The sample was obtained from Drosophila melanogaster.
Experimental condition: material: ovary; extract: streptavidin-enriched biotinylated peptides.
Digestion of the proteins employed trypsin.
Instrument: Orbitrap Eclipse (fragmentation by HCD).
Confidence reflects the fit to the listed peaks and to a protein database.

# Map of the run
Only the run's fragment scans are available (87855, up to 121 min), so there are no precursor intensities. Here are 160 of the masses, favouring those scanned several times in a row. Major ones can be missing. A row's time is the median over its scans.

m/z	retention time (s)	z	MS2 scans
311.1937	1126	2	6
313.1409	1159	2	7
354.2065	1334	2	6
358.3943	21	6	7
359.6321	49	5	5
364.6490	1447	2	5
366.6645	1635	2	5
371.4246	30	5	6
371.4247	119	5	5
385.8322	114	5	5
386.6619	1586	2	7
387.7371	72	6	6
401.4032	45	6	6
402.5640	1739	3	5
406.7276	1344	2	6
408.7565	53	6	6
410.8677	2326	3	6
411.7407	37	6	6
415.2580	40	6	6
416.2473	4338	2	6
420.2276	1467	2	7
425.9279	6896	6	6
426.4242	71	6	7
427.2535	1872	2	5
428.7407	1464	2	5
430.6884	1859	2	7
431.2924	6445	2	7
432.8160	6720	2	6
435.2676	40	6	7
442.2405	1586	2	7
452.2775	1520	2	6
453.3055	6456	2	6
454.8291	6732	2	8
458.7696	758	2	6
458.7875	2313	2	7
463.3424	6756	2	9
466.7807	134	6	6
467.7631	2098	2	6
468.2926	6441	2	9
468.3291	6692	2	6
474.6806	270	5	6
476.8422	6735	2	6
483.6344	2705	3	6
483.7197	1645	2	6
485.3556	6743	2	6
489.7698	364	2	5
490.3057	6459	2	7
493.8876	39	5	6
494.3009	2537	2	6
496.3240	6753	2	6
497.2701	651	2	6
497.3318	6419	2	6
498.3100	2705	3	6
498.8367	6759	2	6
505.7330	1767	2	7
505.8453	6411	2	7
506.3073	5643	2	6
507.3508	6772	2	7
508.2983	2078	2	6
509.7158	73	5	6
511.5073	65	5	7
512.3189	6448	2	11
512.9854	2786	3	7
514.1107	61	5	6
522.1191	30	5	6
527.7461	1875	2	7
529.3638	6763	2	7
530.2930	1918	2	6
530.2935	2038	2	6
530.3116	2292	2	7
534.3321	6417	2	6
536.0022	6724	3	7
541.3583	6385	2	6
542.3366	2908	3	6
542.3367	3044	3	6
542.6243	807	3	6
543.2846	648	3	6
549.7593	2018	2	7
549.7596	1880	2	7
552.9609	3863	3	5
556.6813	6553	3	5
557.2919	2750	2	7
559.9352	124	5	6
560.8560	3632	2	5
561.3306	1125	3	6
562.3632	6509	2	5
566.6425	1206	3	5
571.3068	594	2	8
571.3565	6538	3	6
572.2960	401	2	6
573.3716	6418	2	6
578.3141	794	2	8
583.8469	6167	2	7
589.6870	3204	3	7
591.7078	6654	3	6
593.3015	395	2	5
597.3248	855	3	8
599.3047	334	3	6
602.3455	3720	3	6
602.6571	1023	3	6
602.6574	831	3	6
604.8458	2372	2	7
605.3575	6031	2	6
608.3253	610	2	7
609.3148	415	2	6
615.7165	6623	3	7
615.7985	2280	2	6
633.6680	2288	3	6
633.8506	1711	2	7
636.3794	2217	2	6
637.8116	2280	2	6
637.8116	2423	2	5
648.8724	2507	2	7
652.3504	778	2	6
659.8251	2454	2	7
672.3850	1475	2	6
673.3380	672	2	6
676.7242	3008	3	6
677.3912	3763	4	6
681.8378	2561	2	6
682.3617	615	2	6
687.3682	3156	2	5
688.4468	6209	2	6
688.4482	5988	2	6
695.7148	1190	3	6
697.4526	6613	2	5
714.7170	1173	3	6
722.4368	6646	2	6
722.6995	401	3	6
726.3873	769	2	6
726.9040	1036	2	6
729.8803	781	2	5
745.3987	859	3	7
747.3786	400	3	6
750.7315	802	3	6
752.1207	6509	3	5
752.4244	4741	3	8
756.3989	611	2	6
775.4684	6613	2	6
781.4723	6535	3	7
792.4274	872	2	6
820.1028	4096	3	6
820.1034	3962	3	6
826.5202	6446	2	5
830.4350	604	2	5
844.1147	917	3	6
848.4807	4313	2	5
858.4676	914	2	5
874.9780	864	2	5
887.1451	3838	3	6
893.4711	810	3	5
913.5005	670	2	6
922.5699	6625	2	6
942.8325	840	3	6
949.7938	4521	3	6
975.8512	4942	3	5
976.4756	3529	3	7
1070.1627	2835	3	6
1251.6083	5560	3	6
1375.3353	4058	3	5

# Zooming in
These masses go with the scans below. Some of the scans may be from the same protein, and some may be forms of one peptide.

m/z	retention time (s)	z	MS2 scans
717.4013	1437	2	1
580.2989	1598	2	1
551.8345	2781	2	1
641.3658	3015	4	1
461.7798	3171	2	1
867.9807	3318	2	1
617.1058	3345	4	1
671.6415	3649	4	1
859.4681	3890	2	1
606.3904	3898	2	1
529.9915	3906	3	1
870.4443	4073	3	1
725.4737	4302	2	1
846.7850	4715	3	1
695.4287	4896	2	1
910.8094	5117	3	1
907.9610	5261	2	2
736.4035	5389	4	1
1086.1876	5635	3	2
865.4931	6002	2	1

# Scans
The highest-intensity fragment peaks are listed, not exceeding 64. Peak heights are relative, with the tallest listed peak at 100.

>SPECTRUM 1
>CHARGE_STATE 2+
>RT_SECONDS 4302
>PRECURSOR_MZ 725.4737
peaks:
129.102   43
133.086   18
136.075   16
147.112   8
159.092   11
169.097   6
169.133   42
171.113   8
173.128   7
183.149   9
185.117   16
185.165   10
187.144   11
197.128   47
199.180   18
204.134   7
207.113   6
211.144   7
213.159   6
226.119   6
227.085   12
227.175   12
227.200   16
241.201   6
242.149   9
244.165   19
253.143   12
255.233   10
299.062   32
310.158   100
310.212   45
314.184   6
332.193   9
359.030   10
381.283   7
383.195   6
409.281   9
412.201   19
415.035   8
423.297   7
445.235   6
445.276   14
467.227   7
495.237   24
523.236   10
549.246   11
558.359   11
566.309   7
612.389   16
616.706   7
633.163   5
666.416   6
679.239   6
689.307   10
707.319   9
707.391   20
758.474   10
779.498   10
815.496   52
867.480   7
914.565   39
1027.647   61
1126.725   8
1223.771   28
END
Assignments:
| m/z | ion |
|---|---|
| 129.102 | y1-H2O |
| 147.112 | y1 |
| 199.180 | a2 |
| 204.134 | y2 |
| 227.175 | b2 |
| 310.212 | internal IPV |
| 314.184 | y3-H2O |
| 332.193 | y3 |
| 409.281 | internal PVLV |
| 423.297 | b4 |
| 445.276 | y4 |
| 558.359 | y5 |
| 612.389 | y12 2+ |
| 758.474 | y7 |
| 779.498 | b8 |
| 815.496 | y8 |
| 914.565 | y9 |
| 1027.647 | y10 |
| 1126.725 | y11 |
| 1223.771 | y12 |
Putative peptide: LIPVLVGSILIQGK, probability 99%
Source protein: Adenosine 3'-phospho 5'-phosphosulfate transporter 2 (Papst2, Q9VVD9)

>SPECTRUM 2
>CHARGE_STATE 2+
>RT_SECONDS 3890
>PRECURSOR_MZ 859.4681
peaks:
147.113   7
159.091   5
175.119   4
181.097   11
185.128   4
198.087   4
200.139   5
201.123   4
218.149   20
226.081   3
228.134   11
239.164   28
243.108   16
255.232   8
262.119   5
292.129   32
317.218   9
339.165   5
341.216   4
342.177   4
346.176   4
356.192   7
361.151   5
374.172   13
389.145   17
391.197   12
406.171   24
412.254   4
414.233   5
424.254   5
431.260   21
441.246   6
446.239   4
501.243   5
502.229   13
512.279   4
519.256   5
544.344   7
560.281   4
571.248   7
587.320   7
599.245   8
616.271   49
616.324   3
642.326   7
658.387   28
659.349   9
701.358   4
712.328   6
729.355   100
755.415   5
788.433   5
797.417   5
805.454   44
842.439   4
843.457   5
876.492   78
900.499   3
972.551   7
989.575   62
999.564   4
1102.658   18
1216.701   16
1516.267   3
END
Assignments:
| m/z | ion |
|---|---|
| 147.113 | y1 |
| 185.128 | internal LA |
| 200.139 | y2-H2O |
| 201.123 | y2-NH3 |
| 218.149 | y2 |
| 228.134 | internal NL |
| 243.108 | internal QN |
| 262.119 | internal FN |
| 292.129 | internal YQ |
| 317.218 | y3 |
| 341.216 | internal NLL |
| 342.177 | internal NLN |
| 346.176 | a3 |
| 356.192 | internal QNL |
| 374.172 | b3 |
| 391.197 | internal VYQ |
| 406.171 | internal YQN |
| 412.254 | internal NLLA |
| 414.233 | y4-NH3 |
| 431.260 | y4 |
| 441.246 | internal NLNV |
| 446.239 | internal LAFN |
| 502.229 | b4 |
| 519.256 | internal YQNL |
| 544.344 | y5 |
| 599.245 | b5-NH3 |
| 616.271 | b5 |
| 658.387 | y6 |
| 701.358 | a6 |
| 712.328 | b6-NH3 |
| 729.355 | b6 |
| 788.433 | y7-NH3 |
| 805.454 | y7 |
| 842.439 | b7 |
| 876.492 | y8 |
| 972.551 | y9-NH3 |
| 989.575 | y9 |
| 1102.658 | y10 |
| 1216.701 | y11 |
Putative peptide: [Gln->pyro-Glu]-QVYQNLLAFNLNVAK, probability 99%
Source protein: Tripeptidyl-peptidase 2 (TppII, Q9V6K1)

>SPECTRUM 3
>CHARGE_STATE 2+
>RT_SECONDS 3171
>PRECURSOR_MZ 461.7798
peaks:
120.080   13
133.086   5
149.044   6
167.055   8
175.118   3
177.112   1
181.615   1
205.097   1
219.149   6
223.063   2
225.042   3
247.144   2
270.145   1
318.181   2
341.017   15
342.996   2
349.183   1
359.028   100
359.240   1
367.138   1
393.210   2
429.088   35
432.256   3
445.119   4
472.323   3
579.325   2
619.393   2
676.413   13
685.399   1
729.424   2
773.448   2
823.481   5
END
Assignments:
| m/z | ion |
|---|---|
| 120.080 | F immonium |
| 175.118 | y1 |
| 219.149 | a2 |
| 247.144 | b2 |
| 359.240 | y3 |
| 472.323 | y4 |
| 619.393 | y5 |
| 676.413 | y6 |
| 823.481 | y7 |
Putative peptide: VFGFLIAR, probability 99%
Source protein: Ubiquitin-protein ligase E3C (Dmel\CG3356, Q9W196)

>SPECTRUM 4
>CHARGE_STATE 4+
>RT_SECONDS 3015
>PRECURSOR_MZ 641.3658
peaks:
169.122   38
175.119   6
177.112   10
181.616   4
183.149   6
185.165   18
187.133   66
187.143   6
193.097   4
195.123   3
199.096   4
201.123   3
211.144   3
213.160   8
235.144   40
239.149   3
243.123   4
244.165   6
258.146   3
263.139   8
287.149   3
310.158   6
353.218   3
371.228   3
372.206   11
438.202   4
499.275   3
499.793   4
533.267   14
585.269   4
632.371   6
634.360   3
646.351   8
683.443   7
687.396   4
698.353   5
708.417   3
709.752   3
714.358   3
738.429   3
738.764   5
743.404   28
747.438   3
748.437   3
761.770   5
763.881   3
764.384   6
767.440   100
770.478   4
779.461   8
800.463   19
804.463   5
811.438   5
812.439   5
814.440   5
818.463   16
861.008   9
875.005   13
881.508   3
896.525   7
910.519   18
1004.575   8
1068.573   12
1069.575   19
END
Assignments:
| m/z | ion |
|---|---|
| 175.119 | y1 |
| 183.149 | internal PL-CO |
| 201.123 | internal LS |
| 211.144 | internal PL |
| 235.144 | a2 |
| 263.139 | b2 |
| 372.206 | y6 2+ |
| 533.267 | y4 |
| 646.351 | y5 |
| 738.429 | y19 3+ |
| 738.764 | y19 3+ isotope |
| 743.404 | y6 |
| 767.440 | y20 3+ |
| 800.463 | y21 3+ |
| 814.440 | y7 |
| 818.463 | b14 2+ |
| 875.005 | b15 2+ |
| 910.519 | b16 2+ |
Putative peptide: YVSSPLRLSTRVLYIAPITQER, probability 90%
Source protein: Tripeptidyl-peptidase 2 (TppII, Q9V6K1)
Probably mixed in: IVSAVLLFGSM[Oxidation]K, charge 2, m/z 640.87; its peaks: b2 213.160, b4 371.228, y4 438.202, y5 585.269, y6 698.353, y7 811.438, y10 1068.573

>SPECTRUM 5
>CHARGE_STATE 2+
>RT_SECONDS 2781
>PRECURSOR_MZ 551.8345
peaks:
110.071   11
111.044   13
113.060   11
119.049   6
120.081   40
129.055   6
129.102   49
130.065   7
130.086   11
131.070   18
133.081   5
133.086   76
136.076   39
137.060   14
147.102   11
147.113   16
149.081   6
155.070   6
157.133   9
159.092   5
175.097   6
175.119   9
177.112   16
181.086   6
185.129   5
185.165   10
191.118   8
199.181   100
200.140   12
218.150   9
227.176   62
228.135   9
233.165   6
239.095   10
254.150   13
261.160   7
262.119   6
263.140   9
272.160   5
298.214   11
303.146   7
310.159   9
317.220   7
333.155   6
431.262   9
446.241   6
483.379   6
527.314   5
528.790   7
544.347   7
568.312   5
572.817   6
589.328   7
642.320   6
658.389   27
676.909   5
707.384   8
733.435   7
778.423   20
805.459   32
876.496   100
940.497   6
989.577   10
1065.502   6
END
Compared with scan 2, the neutral mass is about 615.27 Da lighter. Shared peaks include scan 2's y2, y3, y4, y5, y6, y7, y8 and y9. Shifted by that mass: scan 2's b7 to 227.176 (b2 here).
Assignments:
| m/z | ion |
|---|---|
| 120.081 | F immonium |
| 129.102 | y1-H2O |
| 130.086 | y1-NH3 |
| 147.113 | y1 |
| 157.133 | internal LA-CO |
| 185.129 | internal LA |
| 199.181 | a2 |
| 200.140 | y2-H2O |
| 218.150 | y2 |
| 227.176 | b2 |
| 228.135 | internal NL |
| 262.119 | internal FN |
| 298.214 | b3 |
| 317.220 | y3 |
| 333.155 | internal AFN |
| 431.262 | y4 |
| 446.241 | internal LAFN |
| 527.314 | y5-NH3 |
| 544.347 | y5 |
| 658.389 | y6 |
| 805.459 | y7 |
| 876.496 | y8 |
| 989.577 | y9 |
Putative peptide: LLAFNLNVAK, probability 99%
Source protein: Tripeptidyl-peptidase 2 (TppII, Q9V6K1)

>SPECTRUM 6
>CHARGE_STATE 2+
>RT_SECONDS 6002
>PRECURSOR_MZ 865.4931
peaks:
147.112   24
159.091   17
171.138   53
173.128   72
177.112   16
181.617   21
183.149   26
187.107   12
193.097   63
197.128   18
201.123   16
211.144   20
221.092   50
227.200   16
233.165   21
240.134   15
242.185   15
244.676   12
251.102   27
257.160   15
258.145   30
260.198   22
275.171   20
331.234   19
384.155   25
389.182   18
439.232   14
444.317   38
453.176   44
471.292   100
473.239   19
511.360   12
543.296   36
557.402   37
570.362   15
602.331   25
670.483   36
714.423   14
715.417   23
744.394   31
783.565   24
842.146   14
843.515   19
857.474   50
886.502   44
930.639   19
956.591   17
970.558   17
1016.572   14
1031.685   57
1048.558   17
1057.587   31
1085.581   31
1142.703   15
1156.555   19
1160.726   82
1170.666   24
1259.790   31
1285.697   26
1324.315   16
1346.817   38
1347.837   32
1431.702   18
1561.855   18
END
Assignments:
| m/z | ion |
|---|---|
| 147.112 | y1 |
| 193.097 | a2 |
| 221.092 | b2 |
| 242.185 | y2-H2O |
| 260.198 | y2 |
| 331.234 | y3 |
| 384.155 | b3 |
| 444.317 | y4 |
| 453.176 | b4-H2O |
| 557.402 | y5 |
| 670.483 | y6 |
| 783.565 | y7 |
| 930.639 | y8 |
| 1031.685 | y9 |
| 1160.726 | y10 |
| 1259.790 | y11 |
| 1346.817 | y12 |
Putative peptide: GYYSVETFLLLLALK, probability 99%
Source protein: Serine/threonine-protein phosphatase 4 catalytic subunit (Pp4-19C, O76932)

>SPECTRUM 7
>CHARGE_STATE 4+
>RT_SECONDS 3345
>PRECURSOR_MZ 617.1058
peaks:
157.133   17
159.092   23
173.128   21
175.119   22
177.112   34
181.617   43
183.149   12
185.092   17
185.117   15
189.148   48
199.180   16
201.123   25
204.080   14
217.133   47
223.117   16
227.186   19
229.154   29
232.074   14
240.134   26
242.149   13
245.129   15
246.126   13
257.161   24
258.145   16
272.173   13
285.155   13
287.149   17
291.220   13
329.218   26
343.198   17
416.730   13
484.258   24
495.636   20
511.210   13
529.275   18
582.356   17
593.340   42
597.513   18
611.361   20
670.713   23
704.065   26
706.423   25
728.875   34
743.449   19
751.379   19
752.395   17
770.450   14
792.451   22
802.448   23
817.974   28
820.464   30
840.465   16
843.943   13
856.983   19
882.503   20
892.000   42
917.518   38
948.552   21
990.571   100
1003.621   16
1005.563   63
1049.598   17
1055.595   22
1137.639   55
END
Assignments:
| m/z | ion |
|---|---|
| 173.128 | a2 |
| 175.119 | y1 |
| 185.117 | y3 2+ |
| 201.123 | b2 |
| 240.134 | b3-H2O |
| 242.149 | internal GLA |
| 258.145 | b3 |
| 272.173 | y2 |
| 343.198 | internal SGVV |
| 611.361 | y5 |
| 670.713 | y18 3+ |
| 792.451 | y13 2+ |
| 882.503 | b10 |
| 892.000 | y15 2+ |
| 948.552 | y16 2+ |
| 1005.563 | y18 2+ |
| 1137.639 | b22-NH3 2+ |
Putative peptide: LSGVVGGLAQFERSVQLIKNPPR, probability 99%
Source protein: E3 ubiquitin-protein ligase UBR1 (Ubr1, Q9VX91)

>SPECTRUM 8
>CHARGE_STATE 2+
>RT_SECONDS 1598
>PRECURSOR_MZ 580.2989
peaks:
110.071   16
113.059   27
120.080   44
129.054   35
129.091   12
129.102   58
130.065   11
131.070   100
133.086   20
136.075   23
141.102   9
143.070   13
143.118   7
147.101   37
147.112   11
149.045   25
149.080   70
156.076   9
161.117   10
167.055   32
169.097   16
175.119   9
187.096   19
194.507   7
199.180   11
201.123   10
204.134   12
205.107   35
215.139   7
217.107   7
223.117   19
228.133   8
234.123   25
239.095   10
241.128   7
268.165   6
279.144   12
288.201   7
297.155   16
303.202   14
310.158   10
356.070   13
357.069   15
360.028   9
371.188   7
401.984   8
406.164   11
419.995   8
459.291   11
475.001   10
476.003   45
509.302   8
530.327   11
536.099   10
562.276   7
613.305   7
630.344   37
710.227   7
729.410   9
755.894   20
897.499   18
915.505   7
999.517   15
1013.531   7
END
Assignments: none made
Putative peptide: unknown

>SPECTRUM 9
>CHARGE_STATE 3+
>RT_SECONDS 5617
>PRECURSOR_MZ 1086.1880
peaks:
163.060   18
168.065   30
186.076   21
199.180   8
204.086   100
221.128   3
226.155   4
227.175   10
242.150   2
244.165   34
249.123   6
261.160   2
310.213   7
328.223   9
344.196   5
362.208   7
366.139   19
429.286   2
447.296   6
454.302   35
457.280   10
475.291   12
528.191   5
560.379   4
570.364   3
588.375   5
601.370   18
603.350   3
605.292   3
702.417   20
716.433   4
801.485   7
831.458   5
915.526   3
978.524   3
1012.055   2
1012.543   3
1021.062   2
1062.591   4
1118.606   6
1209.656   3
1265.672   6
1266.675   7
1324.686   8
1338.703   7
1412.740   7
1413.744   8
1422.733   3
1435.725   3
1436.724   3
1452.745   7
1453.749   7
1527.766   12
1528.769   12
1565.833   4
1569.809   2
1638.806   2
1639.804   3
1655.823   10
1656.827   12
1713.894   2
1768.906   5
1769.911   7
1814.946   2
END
Assignments: none made
Putative peptide: no confident match

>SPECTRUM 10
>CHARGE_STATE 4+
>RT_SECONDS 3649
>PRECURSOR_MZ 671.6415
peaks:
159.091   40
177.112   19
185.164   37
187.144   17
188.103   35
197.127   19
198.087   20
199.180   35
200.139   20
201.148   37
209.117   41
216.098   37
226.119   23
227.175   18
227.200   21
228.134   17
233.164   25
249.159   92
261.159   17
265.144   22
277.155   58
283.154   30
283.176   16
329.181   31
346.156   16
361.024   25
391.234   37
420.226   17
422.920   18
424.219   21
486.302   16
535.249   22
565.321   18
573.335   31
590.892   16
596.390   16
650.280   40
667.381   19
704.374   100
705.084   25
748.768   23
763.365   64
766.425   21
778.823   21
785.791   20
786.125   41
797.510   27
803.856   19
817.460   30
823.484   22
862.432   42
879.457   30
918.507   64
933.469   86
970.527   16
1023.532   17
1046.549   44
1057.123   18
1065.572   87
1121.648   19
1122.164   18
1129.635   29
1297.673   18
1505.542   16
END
Assignments:
| m/z | ion |
|---|---|
| 188.103 | a2 |
| 198.087 | b2-H2O |
| 216.098 | b2 |
| 329.181 | b3 |
| 420.226 | y3 |
| 535.249 | y4 |
| 650.280 | y5 |
| 667.381 | precursor-NH3 4+ |
| 705.084 | y20 3+ |
| 763.365 | y6 |
| 785.791 | y22 3+ |
| 786.125 | y22 3+ isotope |
| 823.484 | y23 3+ |
| 862.432 | y7 |
| 933.469 | y8 |
| 1046.549 | y9 |
| 1057.123 | y20 2+ |
| 1121.648 | y21 2+ |
Putative peptide: NTLIEALSKKGIAVAKLAVLDDC[Carbamidomethyl]IK, probability 90%
Source protein: Tripeptidyl-peptidase 2 (TppII, Q9V6K1)
Probably mixed in: YIFTIMSPLTR, charge 2, m/z 671.37; its peaks: b2 277.155, b3 424.219, y4 486.302, y5 573.335, y6 704.374, y7 817.460, y8 918.507, y9 1065.572

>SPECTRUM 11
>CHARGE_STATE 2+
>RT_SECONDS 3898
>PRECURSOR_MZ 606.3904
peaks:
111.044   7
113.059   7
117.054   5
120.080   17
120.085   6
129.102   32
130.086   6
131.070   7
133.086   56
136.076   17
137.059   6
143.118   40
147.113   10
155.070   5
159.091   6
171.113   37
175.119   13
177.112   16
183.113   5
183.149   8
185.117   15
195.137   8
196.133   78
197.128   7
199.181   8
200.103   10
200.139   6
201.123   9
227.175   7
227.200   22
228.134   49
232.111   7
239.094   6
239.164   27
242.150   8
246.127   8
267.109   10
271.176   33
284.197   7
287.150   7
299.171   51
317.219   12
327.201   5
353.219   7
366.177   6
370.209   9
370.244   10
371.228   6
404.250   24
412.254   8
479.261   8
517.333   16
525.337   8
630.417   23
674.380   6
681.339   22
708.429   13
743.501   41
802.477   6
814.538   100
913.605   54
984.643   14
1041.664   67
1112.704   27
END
Assignments:
| m/z | ion |
|---|---|
| 129.102 | y1-H2O |
| 130.086 | y1-NH3 |
| 143.118 | a2 |
| 147.113 | y1 |
| 171.113 | b2 |
| 183.113 | internal IS-H2O |
| 199.181 | internal LL-CO |
| 200.103 | internal AGA |
| 200.139 | a3 |
| 201.123 | internal IS |
| 227.175 | internal LL |
| 228.134 | b3 |
| 242.150 | internal AVA |
| 271.176 | a4 |
| 284.197 | internal VAL |
| 299.171 | b4 |
| 317.219 | y3 |
| 371.228 | internal LISG |
| 404.250 | y4 |
| 517.333 | y5 |
| 630.417 | y6 |
| 743.501 | y7 |
| 814.538 | y8 |
| 913.605 | y9 |
| 984.643 | y10 |
| 1041.664 | y11 |
| 1112.704 | y12 |
Putative peptide: VAGAVALLISGLK, probability 99%
Source protein: Tripeptidyl-peptidase 2 (TppII, Q9V6K1)

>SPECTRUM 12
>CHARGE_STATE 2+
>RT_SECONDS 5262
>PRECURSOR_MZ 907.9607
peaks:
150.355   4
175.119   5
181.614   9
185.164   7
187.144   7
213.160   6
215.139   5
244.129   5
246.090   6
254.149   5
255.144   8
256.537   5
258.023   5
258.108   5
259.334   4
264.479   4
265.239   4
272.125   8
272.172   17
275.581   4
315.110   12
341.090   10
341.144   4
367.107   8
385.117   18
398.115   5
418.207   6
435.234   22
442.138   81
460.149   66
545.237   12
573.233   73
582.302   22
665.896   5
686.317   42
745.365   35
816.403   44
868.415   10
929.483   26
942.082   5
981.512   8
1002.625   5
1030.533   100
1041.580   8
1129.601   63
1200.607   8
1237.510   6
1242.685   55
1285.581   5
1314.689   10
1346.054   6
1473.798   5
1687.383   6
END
Assignments:
| m/z | ion |
|---|---|
| 175.119 | y1 |
| 185.164 | internal LV-CO |
| 187.144 | internal TL-CO |
| 213.160 | internal LV |
| 215.139 | internal TL |
| 255.144 | y2-NH3 |
| 272.172 | y2 |
| 385.117 | b4-H2O |
| 418.207 | y3-NH3 |
| 435.234 | y3 |
| 442.138 | b5-H2O |
| 460.149 | b5 |
| 545.237 | a6 |
| 573.233 | b6 |
| 582.302 | y4 |
| 686.317 | b7 |
| 745.365 | y5 |
| 816.403 | y6 |
| 868.415 | b9-H2O |
| 929.483 | y7 |
| 981.512 | b10-H2O |
| 1030.533 | y8 |
| 1129.601 | y9 |
| 1242.685 | y10 |
Putative peptide: C[Pyro-carbamidomethyl]GTTGLLVTLAYFYPR, probability 70%; something unlisted, probability 30%
Source protein: CDP-diacylglycerol--inositol 3-phosphatidyltransferase (Pis, Q8SX37), if the peptide is right

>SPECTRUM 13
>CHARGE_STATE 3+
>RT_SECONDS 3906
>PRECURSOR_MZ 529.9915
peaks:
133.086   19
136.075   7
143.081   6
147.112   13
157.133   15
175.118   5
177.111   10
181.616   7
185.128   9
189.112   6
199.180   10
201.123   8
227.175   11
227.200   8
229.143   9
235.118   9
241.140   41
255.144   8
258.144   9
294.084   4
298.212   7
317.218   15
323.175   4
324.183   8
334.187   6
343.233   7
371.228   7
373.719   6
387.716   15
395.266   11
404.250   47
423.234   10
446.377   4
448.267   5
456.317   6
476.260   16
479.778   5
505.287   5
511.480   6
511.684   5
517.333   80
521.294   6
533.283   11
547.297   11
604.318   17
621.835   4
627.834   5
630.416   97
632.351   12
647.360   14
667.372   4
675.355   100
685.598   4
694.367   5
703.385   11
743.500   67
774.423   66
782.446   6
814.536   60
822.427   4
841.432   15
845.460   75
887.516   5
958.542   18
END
Compared with scan 11, this peptide measures about 376.19 Da heavier. Shared peaks include scan 11's y1, y3, y4, y5, y6, y7 and y8. Shifted by that mass: that scan's b2 to 547.297 (b6 here), b3 to 604.318 (b7 here), b4 to 675.355 (b8 here).
Assignments:
| m/z | ion |
|---|---|
| 143.081 | b2 |
| 147.112 | y1 |
| 157.133 | internal AL-CO |
| 185.128 | internal AL |
| 199.180 | internal LL-CO |
| 201.123 | internal IS |
| 227.175 | internal LL |
| 235.118 | internal PH |
| 258.144 | internal ISG |
| 298.212 | internal ALL |
| 317.218 | y3 |
| 334.187 | internal PHV |
| 371.228 | internal LISG |
| 387.716 | b9 2+ |
| 404.250 | y4 |
| 423.234 | b10 2+ |
| 448.267 | a5 |
| 476.260 | b5 |
| 479.778 | b11 2+ |
| 517.333 | y5 |
| 533.283 | internal PHVAGA |
| 547.297 | b6 |
| 604.318 | b7 |
| 630.416 | y6 |
| 647.360 | a8 |
| 675.355 | b8 |
| 743.500 | y7 |
| 774.423 | b9 |
| 814.536 | y8 |
| 845.460 | b10 |
| 958.542 | b11 |
Putative peptide: AAPHVAGAVALLISGLK, probability 99%
Source protein: Tripeptidyl-peptidase 2 (TppII, Q9V6K1)

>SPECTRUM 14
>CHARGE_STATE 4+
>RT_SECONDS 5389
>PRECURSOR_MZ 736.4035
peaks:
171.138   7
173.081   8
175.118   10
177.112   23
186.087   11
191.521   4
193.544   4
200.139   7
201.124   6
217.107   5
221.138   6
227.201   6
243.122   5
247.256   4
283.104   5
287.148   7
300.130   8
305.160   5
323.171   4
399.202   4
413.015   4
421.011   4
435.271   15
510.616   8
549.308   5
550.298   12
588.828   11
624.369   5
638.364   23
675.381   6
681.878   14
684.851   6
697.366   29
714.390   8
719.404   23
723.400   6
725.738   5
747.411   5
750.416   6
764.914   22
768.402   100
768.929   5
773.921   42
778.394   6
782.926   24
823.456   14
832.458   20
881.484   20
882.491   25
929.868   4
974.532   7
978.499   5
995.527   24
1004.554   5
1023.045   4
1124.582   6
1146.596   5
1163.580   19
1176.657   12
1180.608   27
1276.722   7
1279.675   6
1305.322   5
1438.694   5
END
Assignments:
| m/z | ion |
|---|---|
| 175.118 | y1 |
| 186.087 | internal GQ |
| 201.124 | internal TV |
| 300.130 | internal GQN |
| 435.271 | y3 |
| 550.298 | y4 |
| 588.828 | b10 2+ |
| 638.364 | b11 2+ |
| 681.878 | b12 2+ |
| 697.366 | y5 |
| 723.400 | b13-H2O 2+ |
| 725.738 | b20 3+ |
| 768.402 | y6 |
| 773.921 | b14-H2O 2+ |
| 782.926 | b14 2+ |
| 823.456 | b15-H2O 2+ |
| 832.458 | b15 2+ |
| 881.484 | y7 |
| 974.532 | b18 2+ |
| 978.499 | y8-NH3 |
| 995.527 | y8 |
| 1023.045 | b19-NH3 2+ |
| 1163.580 | y10-NH3 |
| 1176.657 | b10 |
| 1180.608 | y10 |
| 1279.675 | y11 |
Putative peptide: KQDLFRVFAAVSTTVVGQNIAFDFLR, probability 99%
Source protein: Aminopeptidase (superdeath, Q7KRW4)

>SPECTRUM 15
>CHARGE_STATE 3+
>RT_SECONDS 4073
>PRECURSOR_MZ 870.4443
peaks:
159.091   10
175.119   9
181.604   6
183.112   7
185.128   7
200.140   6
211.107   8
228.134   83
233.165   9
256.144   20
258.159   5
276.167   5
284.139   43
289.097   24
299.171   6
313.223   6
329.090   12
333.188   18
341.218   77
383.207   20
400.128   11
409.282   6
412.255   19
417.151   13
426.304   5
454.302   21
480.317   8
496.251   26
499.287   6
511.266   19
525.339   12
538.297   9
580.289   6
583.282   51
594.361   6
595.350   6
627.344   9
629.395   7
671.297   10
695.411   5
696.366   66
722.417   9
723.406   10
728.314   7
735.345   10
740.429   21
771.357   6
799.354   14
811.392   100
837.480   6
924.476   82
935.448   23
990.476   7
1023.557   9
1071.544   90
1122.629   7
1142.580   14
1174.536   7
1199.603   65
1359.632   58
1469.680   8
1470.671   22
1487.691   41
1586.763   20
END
Assignments:
| m/z | ion |
|---|---|
| 159.091 | W immonium |
| 175.119 | y1 |
| 185.128 | internal IA |
| 200.140 | a2 |
| 211.107 | b2-NH3 |
| 228.134 | b2 |
| 256.144 | internal PW-CO |
| 276.167 | y2 |
| 284.139 | internal PW |
| 289.097 | internal QC[Carbamidomethyl] |
| 313.223 | a3 |
| 333.188 | y3 |
| 341.218 | b3 |
| 383.207 | internal PWV |
| 412.255 | internal NLIA |
| 417.151 | internal QC[Carbamidomethyl]GA |
| 426.304 | a4 |
| 454.302 | b4 |
| 496.251 | y4 |
| 511.266 | internal QPWV |
| 525.339 | b5 |
| 583.282 | y5 |
| 594.361 | b6-H2O |
| 595.350 | b6-NH3 |
| 671.297 | internal PWVQC[Carbamidomethyl] |
| 696.366 | y6 |
| 722.417 | b7-H2O |
| 723.406 | b7-NH3 |
| 728.314 | internal PWVQC[Carbamidomethyl]G |
| 735.345 | y13-H2O 2+ |
| 740.429 | b7 |
| 811.392 | y7 |
| 837.480 | b8 |
| 924.476 | y8 |
| 935.448 | y16 2+ |
| 990.476 | y17-H2O 2+ |
| 1023.557 | b9 |
| 1071.544 | y9 |
| 1122.629 | b10 |
| 1142.580 | y10 |
| 1199.603 | y11 |
| 1359.632 | y12 |
| 1469.680 | y13-H2O |
| 1470.671 | y13-NH3 |
| 1487.691 | y13 |
| 1586.763 | y14 |
Putative peptide: LNLIASQPWVQC[Carbamidomethyl]GAFLDLSYGTR, probability 99%
Source protein: Tripeptidyl-peptidase 2 (TppII, Q9V6K1)

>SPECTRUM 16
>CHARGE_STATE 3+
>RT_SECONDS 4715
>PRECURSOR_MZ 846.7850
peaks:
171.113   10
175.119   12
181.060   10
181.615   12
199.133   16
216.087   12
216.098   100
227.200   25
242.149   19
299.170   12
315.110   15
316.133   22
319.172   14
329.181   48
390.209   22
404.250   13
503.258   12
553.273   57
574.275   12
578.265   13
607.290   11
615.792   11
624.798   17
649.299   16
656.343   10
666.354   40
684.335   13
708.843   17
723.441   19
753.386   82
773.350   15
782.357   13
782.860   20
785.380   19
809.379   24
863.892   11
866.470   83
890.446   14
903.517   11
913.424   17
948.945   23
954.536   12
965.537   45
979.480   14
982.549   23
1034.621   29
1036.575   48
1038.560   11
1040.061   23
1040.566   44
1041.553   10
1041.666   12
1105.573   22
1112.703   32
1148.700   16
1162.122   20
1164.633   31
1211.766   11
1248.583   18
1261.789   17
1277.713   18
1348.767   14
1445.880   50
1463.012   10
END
Against scan 11, the neutral mass is about 1326.57 Da heavier. Shared peaks include that scan's y4, y11 and y12.
Assignments:
| m/z | ion |
|---|---|
| 216.098 | b2 |
| 242.149 | internal AVA |
| 299.170 | internal VAGA |
| 329.181 | b3 |
| 404.250 | y4 |
| 723.441 | y15 2+ |
| 903.517 | y19 2+ |
| 982.549 | y21 2+ |
| 1040.061 | y22 2+ |
| 1040.566 | y22 2+ isotope |
| 1041.666 | y11 |
| 1105.573 | y23 2+ |
| 1112.703 | y12 |
| 1162.122 | y24 2+ |
| 1211.766 | y13 |
| 1445.880 | y15 |
Putative peptide: SQLMN[Deamidated]GTSMAAPHVAGAVALLISGLK, probability 90%
Source protein: Tripeptidyl-peptidase 2 (TppII, Q9V6K1)

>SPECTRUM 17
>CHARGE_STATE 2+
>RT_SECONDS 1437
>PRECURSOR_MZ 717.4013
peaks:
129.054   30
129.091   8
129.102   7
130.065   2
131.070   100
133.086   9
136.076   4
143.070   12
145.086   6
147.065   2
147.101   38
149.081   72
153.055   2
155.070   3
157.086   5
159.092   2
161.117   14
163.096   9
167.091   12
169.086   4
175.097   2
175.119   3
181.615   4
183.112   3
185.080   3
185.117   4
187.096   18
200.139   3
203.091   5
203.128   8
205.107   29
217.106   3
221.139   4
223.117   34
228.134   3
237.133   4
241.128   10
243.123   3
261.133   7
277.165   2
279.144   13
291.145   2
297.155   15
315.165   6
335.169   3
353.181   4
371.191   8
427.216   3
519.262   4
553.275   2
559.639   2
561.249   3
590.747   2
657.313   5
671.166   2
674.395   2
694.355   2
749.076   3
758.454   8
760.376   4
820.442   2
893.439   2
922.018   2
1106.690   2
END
Assignments: none made
Putative peptide: no reliable match

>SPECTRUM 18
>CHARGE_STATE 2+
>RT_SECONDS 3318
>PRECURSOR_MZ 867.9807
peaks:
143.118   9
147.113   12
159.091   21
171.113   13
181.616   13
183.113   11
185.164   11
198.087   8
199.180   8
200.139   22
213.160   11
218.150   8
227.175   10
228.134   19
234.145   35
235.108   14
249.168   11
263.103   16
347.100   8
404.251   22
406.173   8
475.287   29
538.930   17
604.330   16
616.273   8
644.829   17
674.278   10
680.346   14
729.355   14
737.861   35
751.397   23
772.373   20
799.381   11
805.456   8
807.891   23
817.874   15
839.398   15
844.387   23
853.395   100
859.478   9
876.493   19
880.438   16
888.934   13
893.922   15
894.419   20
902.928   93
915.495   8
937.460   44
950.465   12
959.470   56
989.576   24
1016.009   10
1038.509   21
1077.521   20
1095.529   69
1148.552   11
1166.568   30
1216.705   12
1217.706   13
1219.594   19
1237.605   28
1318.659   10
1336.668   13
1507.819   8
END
Compared with scan 2, this peptide measures about 17.03 Da heavier. The peaks in common include that scan's y1, y2, y7, y8, y9 and y11.
Assignments:
| m/z | ion |
|---|---|
| 147.113 | y1 |
| 200.139 | a2 |
| 218.150 | y2 |
| 228.134 | b2 |
| 616.273 | b5-NH3 |
| 729.355 | b6-NH3 |
| 805.456 | y7 |
| 876.493 | y8 |
| 989.576 | y9 |
| 1216.705 | y11 |
| 1217.706 | y11 isotope |
| 1507.819 | y13 |
Putative peptide: QVYQNLLAFNLNVAK, probability 90%
Source protein: Tripeptidyl-peptidase 2 (TppII, Q9V6K1)

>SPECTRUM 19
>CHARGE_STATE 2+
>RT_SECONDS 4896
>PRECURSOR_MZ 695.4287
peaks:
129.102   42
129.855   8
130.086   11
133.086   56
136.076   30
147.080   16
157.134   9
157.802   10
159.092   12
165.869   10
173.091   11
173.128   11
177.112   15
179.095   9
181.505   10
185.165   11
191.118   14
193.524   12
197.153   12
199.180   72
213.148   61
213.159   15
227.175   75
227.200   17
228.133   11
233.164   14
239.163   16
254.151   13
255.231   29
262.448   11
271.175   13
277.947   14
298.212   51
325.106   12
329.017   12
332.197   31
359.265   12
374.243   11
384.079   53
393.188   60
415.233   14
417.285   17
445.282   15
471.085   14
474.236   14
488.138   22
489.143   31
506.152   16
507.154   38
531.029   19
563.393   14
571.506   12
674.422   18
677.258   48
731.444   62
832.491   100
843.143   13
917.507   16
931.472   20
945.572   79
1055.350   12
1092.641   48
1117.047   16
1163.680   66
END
Assignments:
| m/z | ion |
|---|---|
| 129.102 | y1-H2O |
| 130.086 | y1-NH3 |
| 199.180 | a2 |
| 227.175 | b2 |
| 298.212 | b3 |
| 332.197 | internal LAF |
| 359.265 | y3 |
| 415.233 | internal PFAV |
| 417.285 | a4 |
| 445.282 | b4 |
| 674.422 | y6 |
| 731.444 | y7 |
| 832.491 | y8 |
| 945.572 | y9 |
| 1092.641 | y10 |
| 1163.680 | y11 |
Putative peptide: ILAFLTGPFAVLK, probability 99%
Source protein: CDP-diacylglycerol--inositol 3-phosphatidyltransferase (Pis, Q8SX37)

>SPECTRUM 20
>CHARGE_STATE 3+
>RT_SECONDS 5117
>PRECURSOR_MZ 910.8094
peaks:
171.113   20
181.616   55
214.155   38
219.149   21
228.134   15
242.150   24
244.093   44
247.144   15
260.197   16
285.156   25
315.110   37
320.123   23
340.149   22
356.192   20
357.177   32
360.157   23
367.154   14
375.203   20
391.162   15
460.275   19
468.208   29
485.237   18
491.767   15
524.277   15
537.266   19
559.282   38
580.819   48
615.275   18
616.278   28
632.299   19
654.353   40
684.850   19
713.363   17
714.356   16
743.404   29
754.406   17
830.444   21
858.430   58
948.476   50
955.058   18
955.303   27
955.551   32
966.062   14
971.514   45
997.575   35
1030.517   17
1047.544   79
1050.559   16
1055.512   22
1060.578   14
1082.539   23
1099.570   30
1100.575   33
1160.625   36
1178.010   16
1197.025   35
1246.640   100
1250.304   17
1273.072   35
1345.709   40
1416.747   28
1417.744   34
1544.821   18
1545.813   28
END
Assignments:
| m/z | ion |
|---|---|
| 171.113 | internal AV |
| 214.155 | a2 |
| 219.149 | internal FV-CO |
| 242.150 | b2 |
| 244.093 | internal DQ |
| 247.144 | internal FV |
| 340.149 | b3-NH3 |
| 357.177 | b3 |
| 375.203 | internal QFV |
| 391.162 | internal DQF |
| 468.208 | b4-NH3 |
| 485.237 | b4 |
| 559.282 | y5 |
| 615.275 | b5-NH3 |
| 632.299 | b5 |
| 654.353 | y6-H2O |
| 713.363 | b6-H2O |
| 743.404 | y7 |
| 830.444 | b7 |
| 858.430 | y8 |
| 971.514 | y9 |
| 1055.512 | b9-H2O |
| 1082.539 | y10-NH3 |
| 1099.570 | y10 |
| 1100.575 | y10 isotope |
| 1246.640 | y11 |
| 1345.709 | y12 |
| 1416.747 | y13 |
| 1417.744 | y13 isotope |
Putative peptide: QLDQFVVNELQAVFQLDALSTSHK, probability 99%
Source protein: Aminopeptidase (superdeath, Q7KRW4)

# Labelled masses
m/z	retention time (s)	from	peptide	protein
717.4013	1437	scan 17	unknown	-
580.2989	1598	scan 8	unknown	-
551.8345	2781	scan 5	LLAFNLNVAK	TppII
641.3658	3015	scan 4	YVSSPLRLSTRVLYIAPITQER	TppII
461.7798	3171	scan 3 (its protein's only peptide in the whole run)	VFGFLIAR	Ubiquitin-protein ligase E3C (Q9W196) (rests on one peptide)
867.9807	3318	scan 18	QVYQNLLAFNLNVAK	TppII
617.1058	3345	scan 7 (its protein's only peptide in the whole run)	LSGVVGGLAQFERSVQLIKNPPR	Ubr1 (rests on one peptide)
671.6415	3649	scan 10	NTLIEALSKKGIAVAKLAVLDDC[Carbamidomethyl]IK	TppII
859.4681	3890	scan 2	[Gln->pyro-Glu]-QVYQNLLAFNLNVAK	TppII
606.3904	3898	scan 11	VAGAVALLISGLK	TppII
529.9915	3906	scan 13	AAPHVAGAVALLISGLK	TppII
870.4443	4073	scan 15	LNLIASQPWVQC[Carbamidomethyl]GAFLDLSYGTR	TppII
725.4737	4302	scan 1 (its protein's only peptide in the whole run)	LIPVLVGSILIQGK	Papst2 (rests on one peptide)
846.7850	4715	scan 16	SQLMN[Deamidated]GTSMAAPHVAGAVALLISGLK	TppII
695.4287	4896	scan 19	ILAFLTGPFAVLK	Pis
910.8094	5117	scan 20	QLDQFVVNELQAVFQLDALSTSHK	superdeath
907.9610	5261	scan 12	C[Pyro-carbamidomethyl]GTTGLLVTLAYFYPR (uncertain)	Pis, if the peptide is right
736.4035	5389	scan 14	KQDLFRVFAAVSTTVVGQNIAFDFLR	superdeath
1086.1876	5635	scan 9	unknown	-
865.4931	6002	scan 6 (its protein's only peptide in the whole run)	GYYSVETFLLLLALK	Pp4-19C (rests on one peptide)

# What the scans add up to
- Scans 2, 4, 5, 10, 11, 13, 15, 16 and 18: 8 peptides of Tripeptidyl-peptidase 2 (TppII, Q9V6K1). These scans cover residues 542-567, 675-697, 933-947, 1051-1072 and 1325-1349 of its 1441 residues.
- Scans 14 and 20: 2 peptides of Aminopeptidase (superdeath, Q7KRW4). These scans cover residues 459-482 and 891-916 of its 999 residues.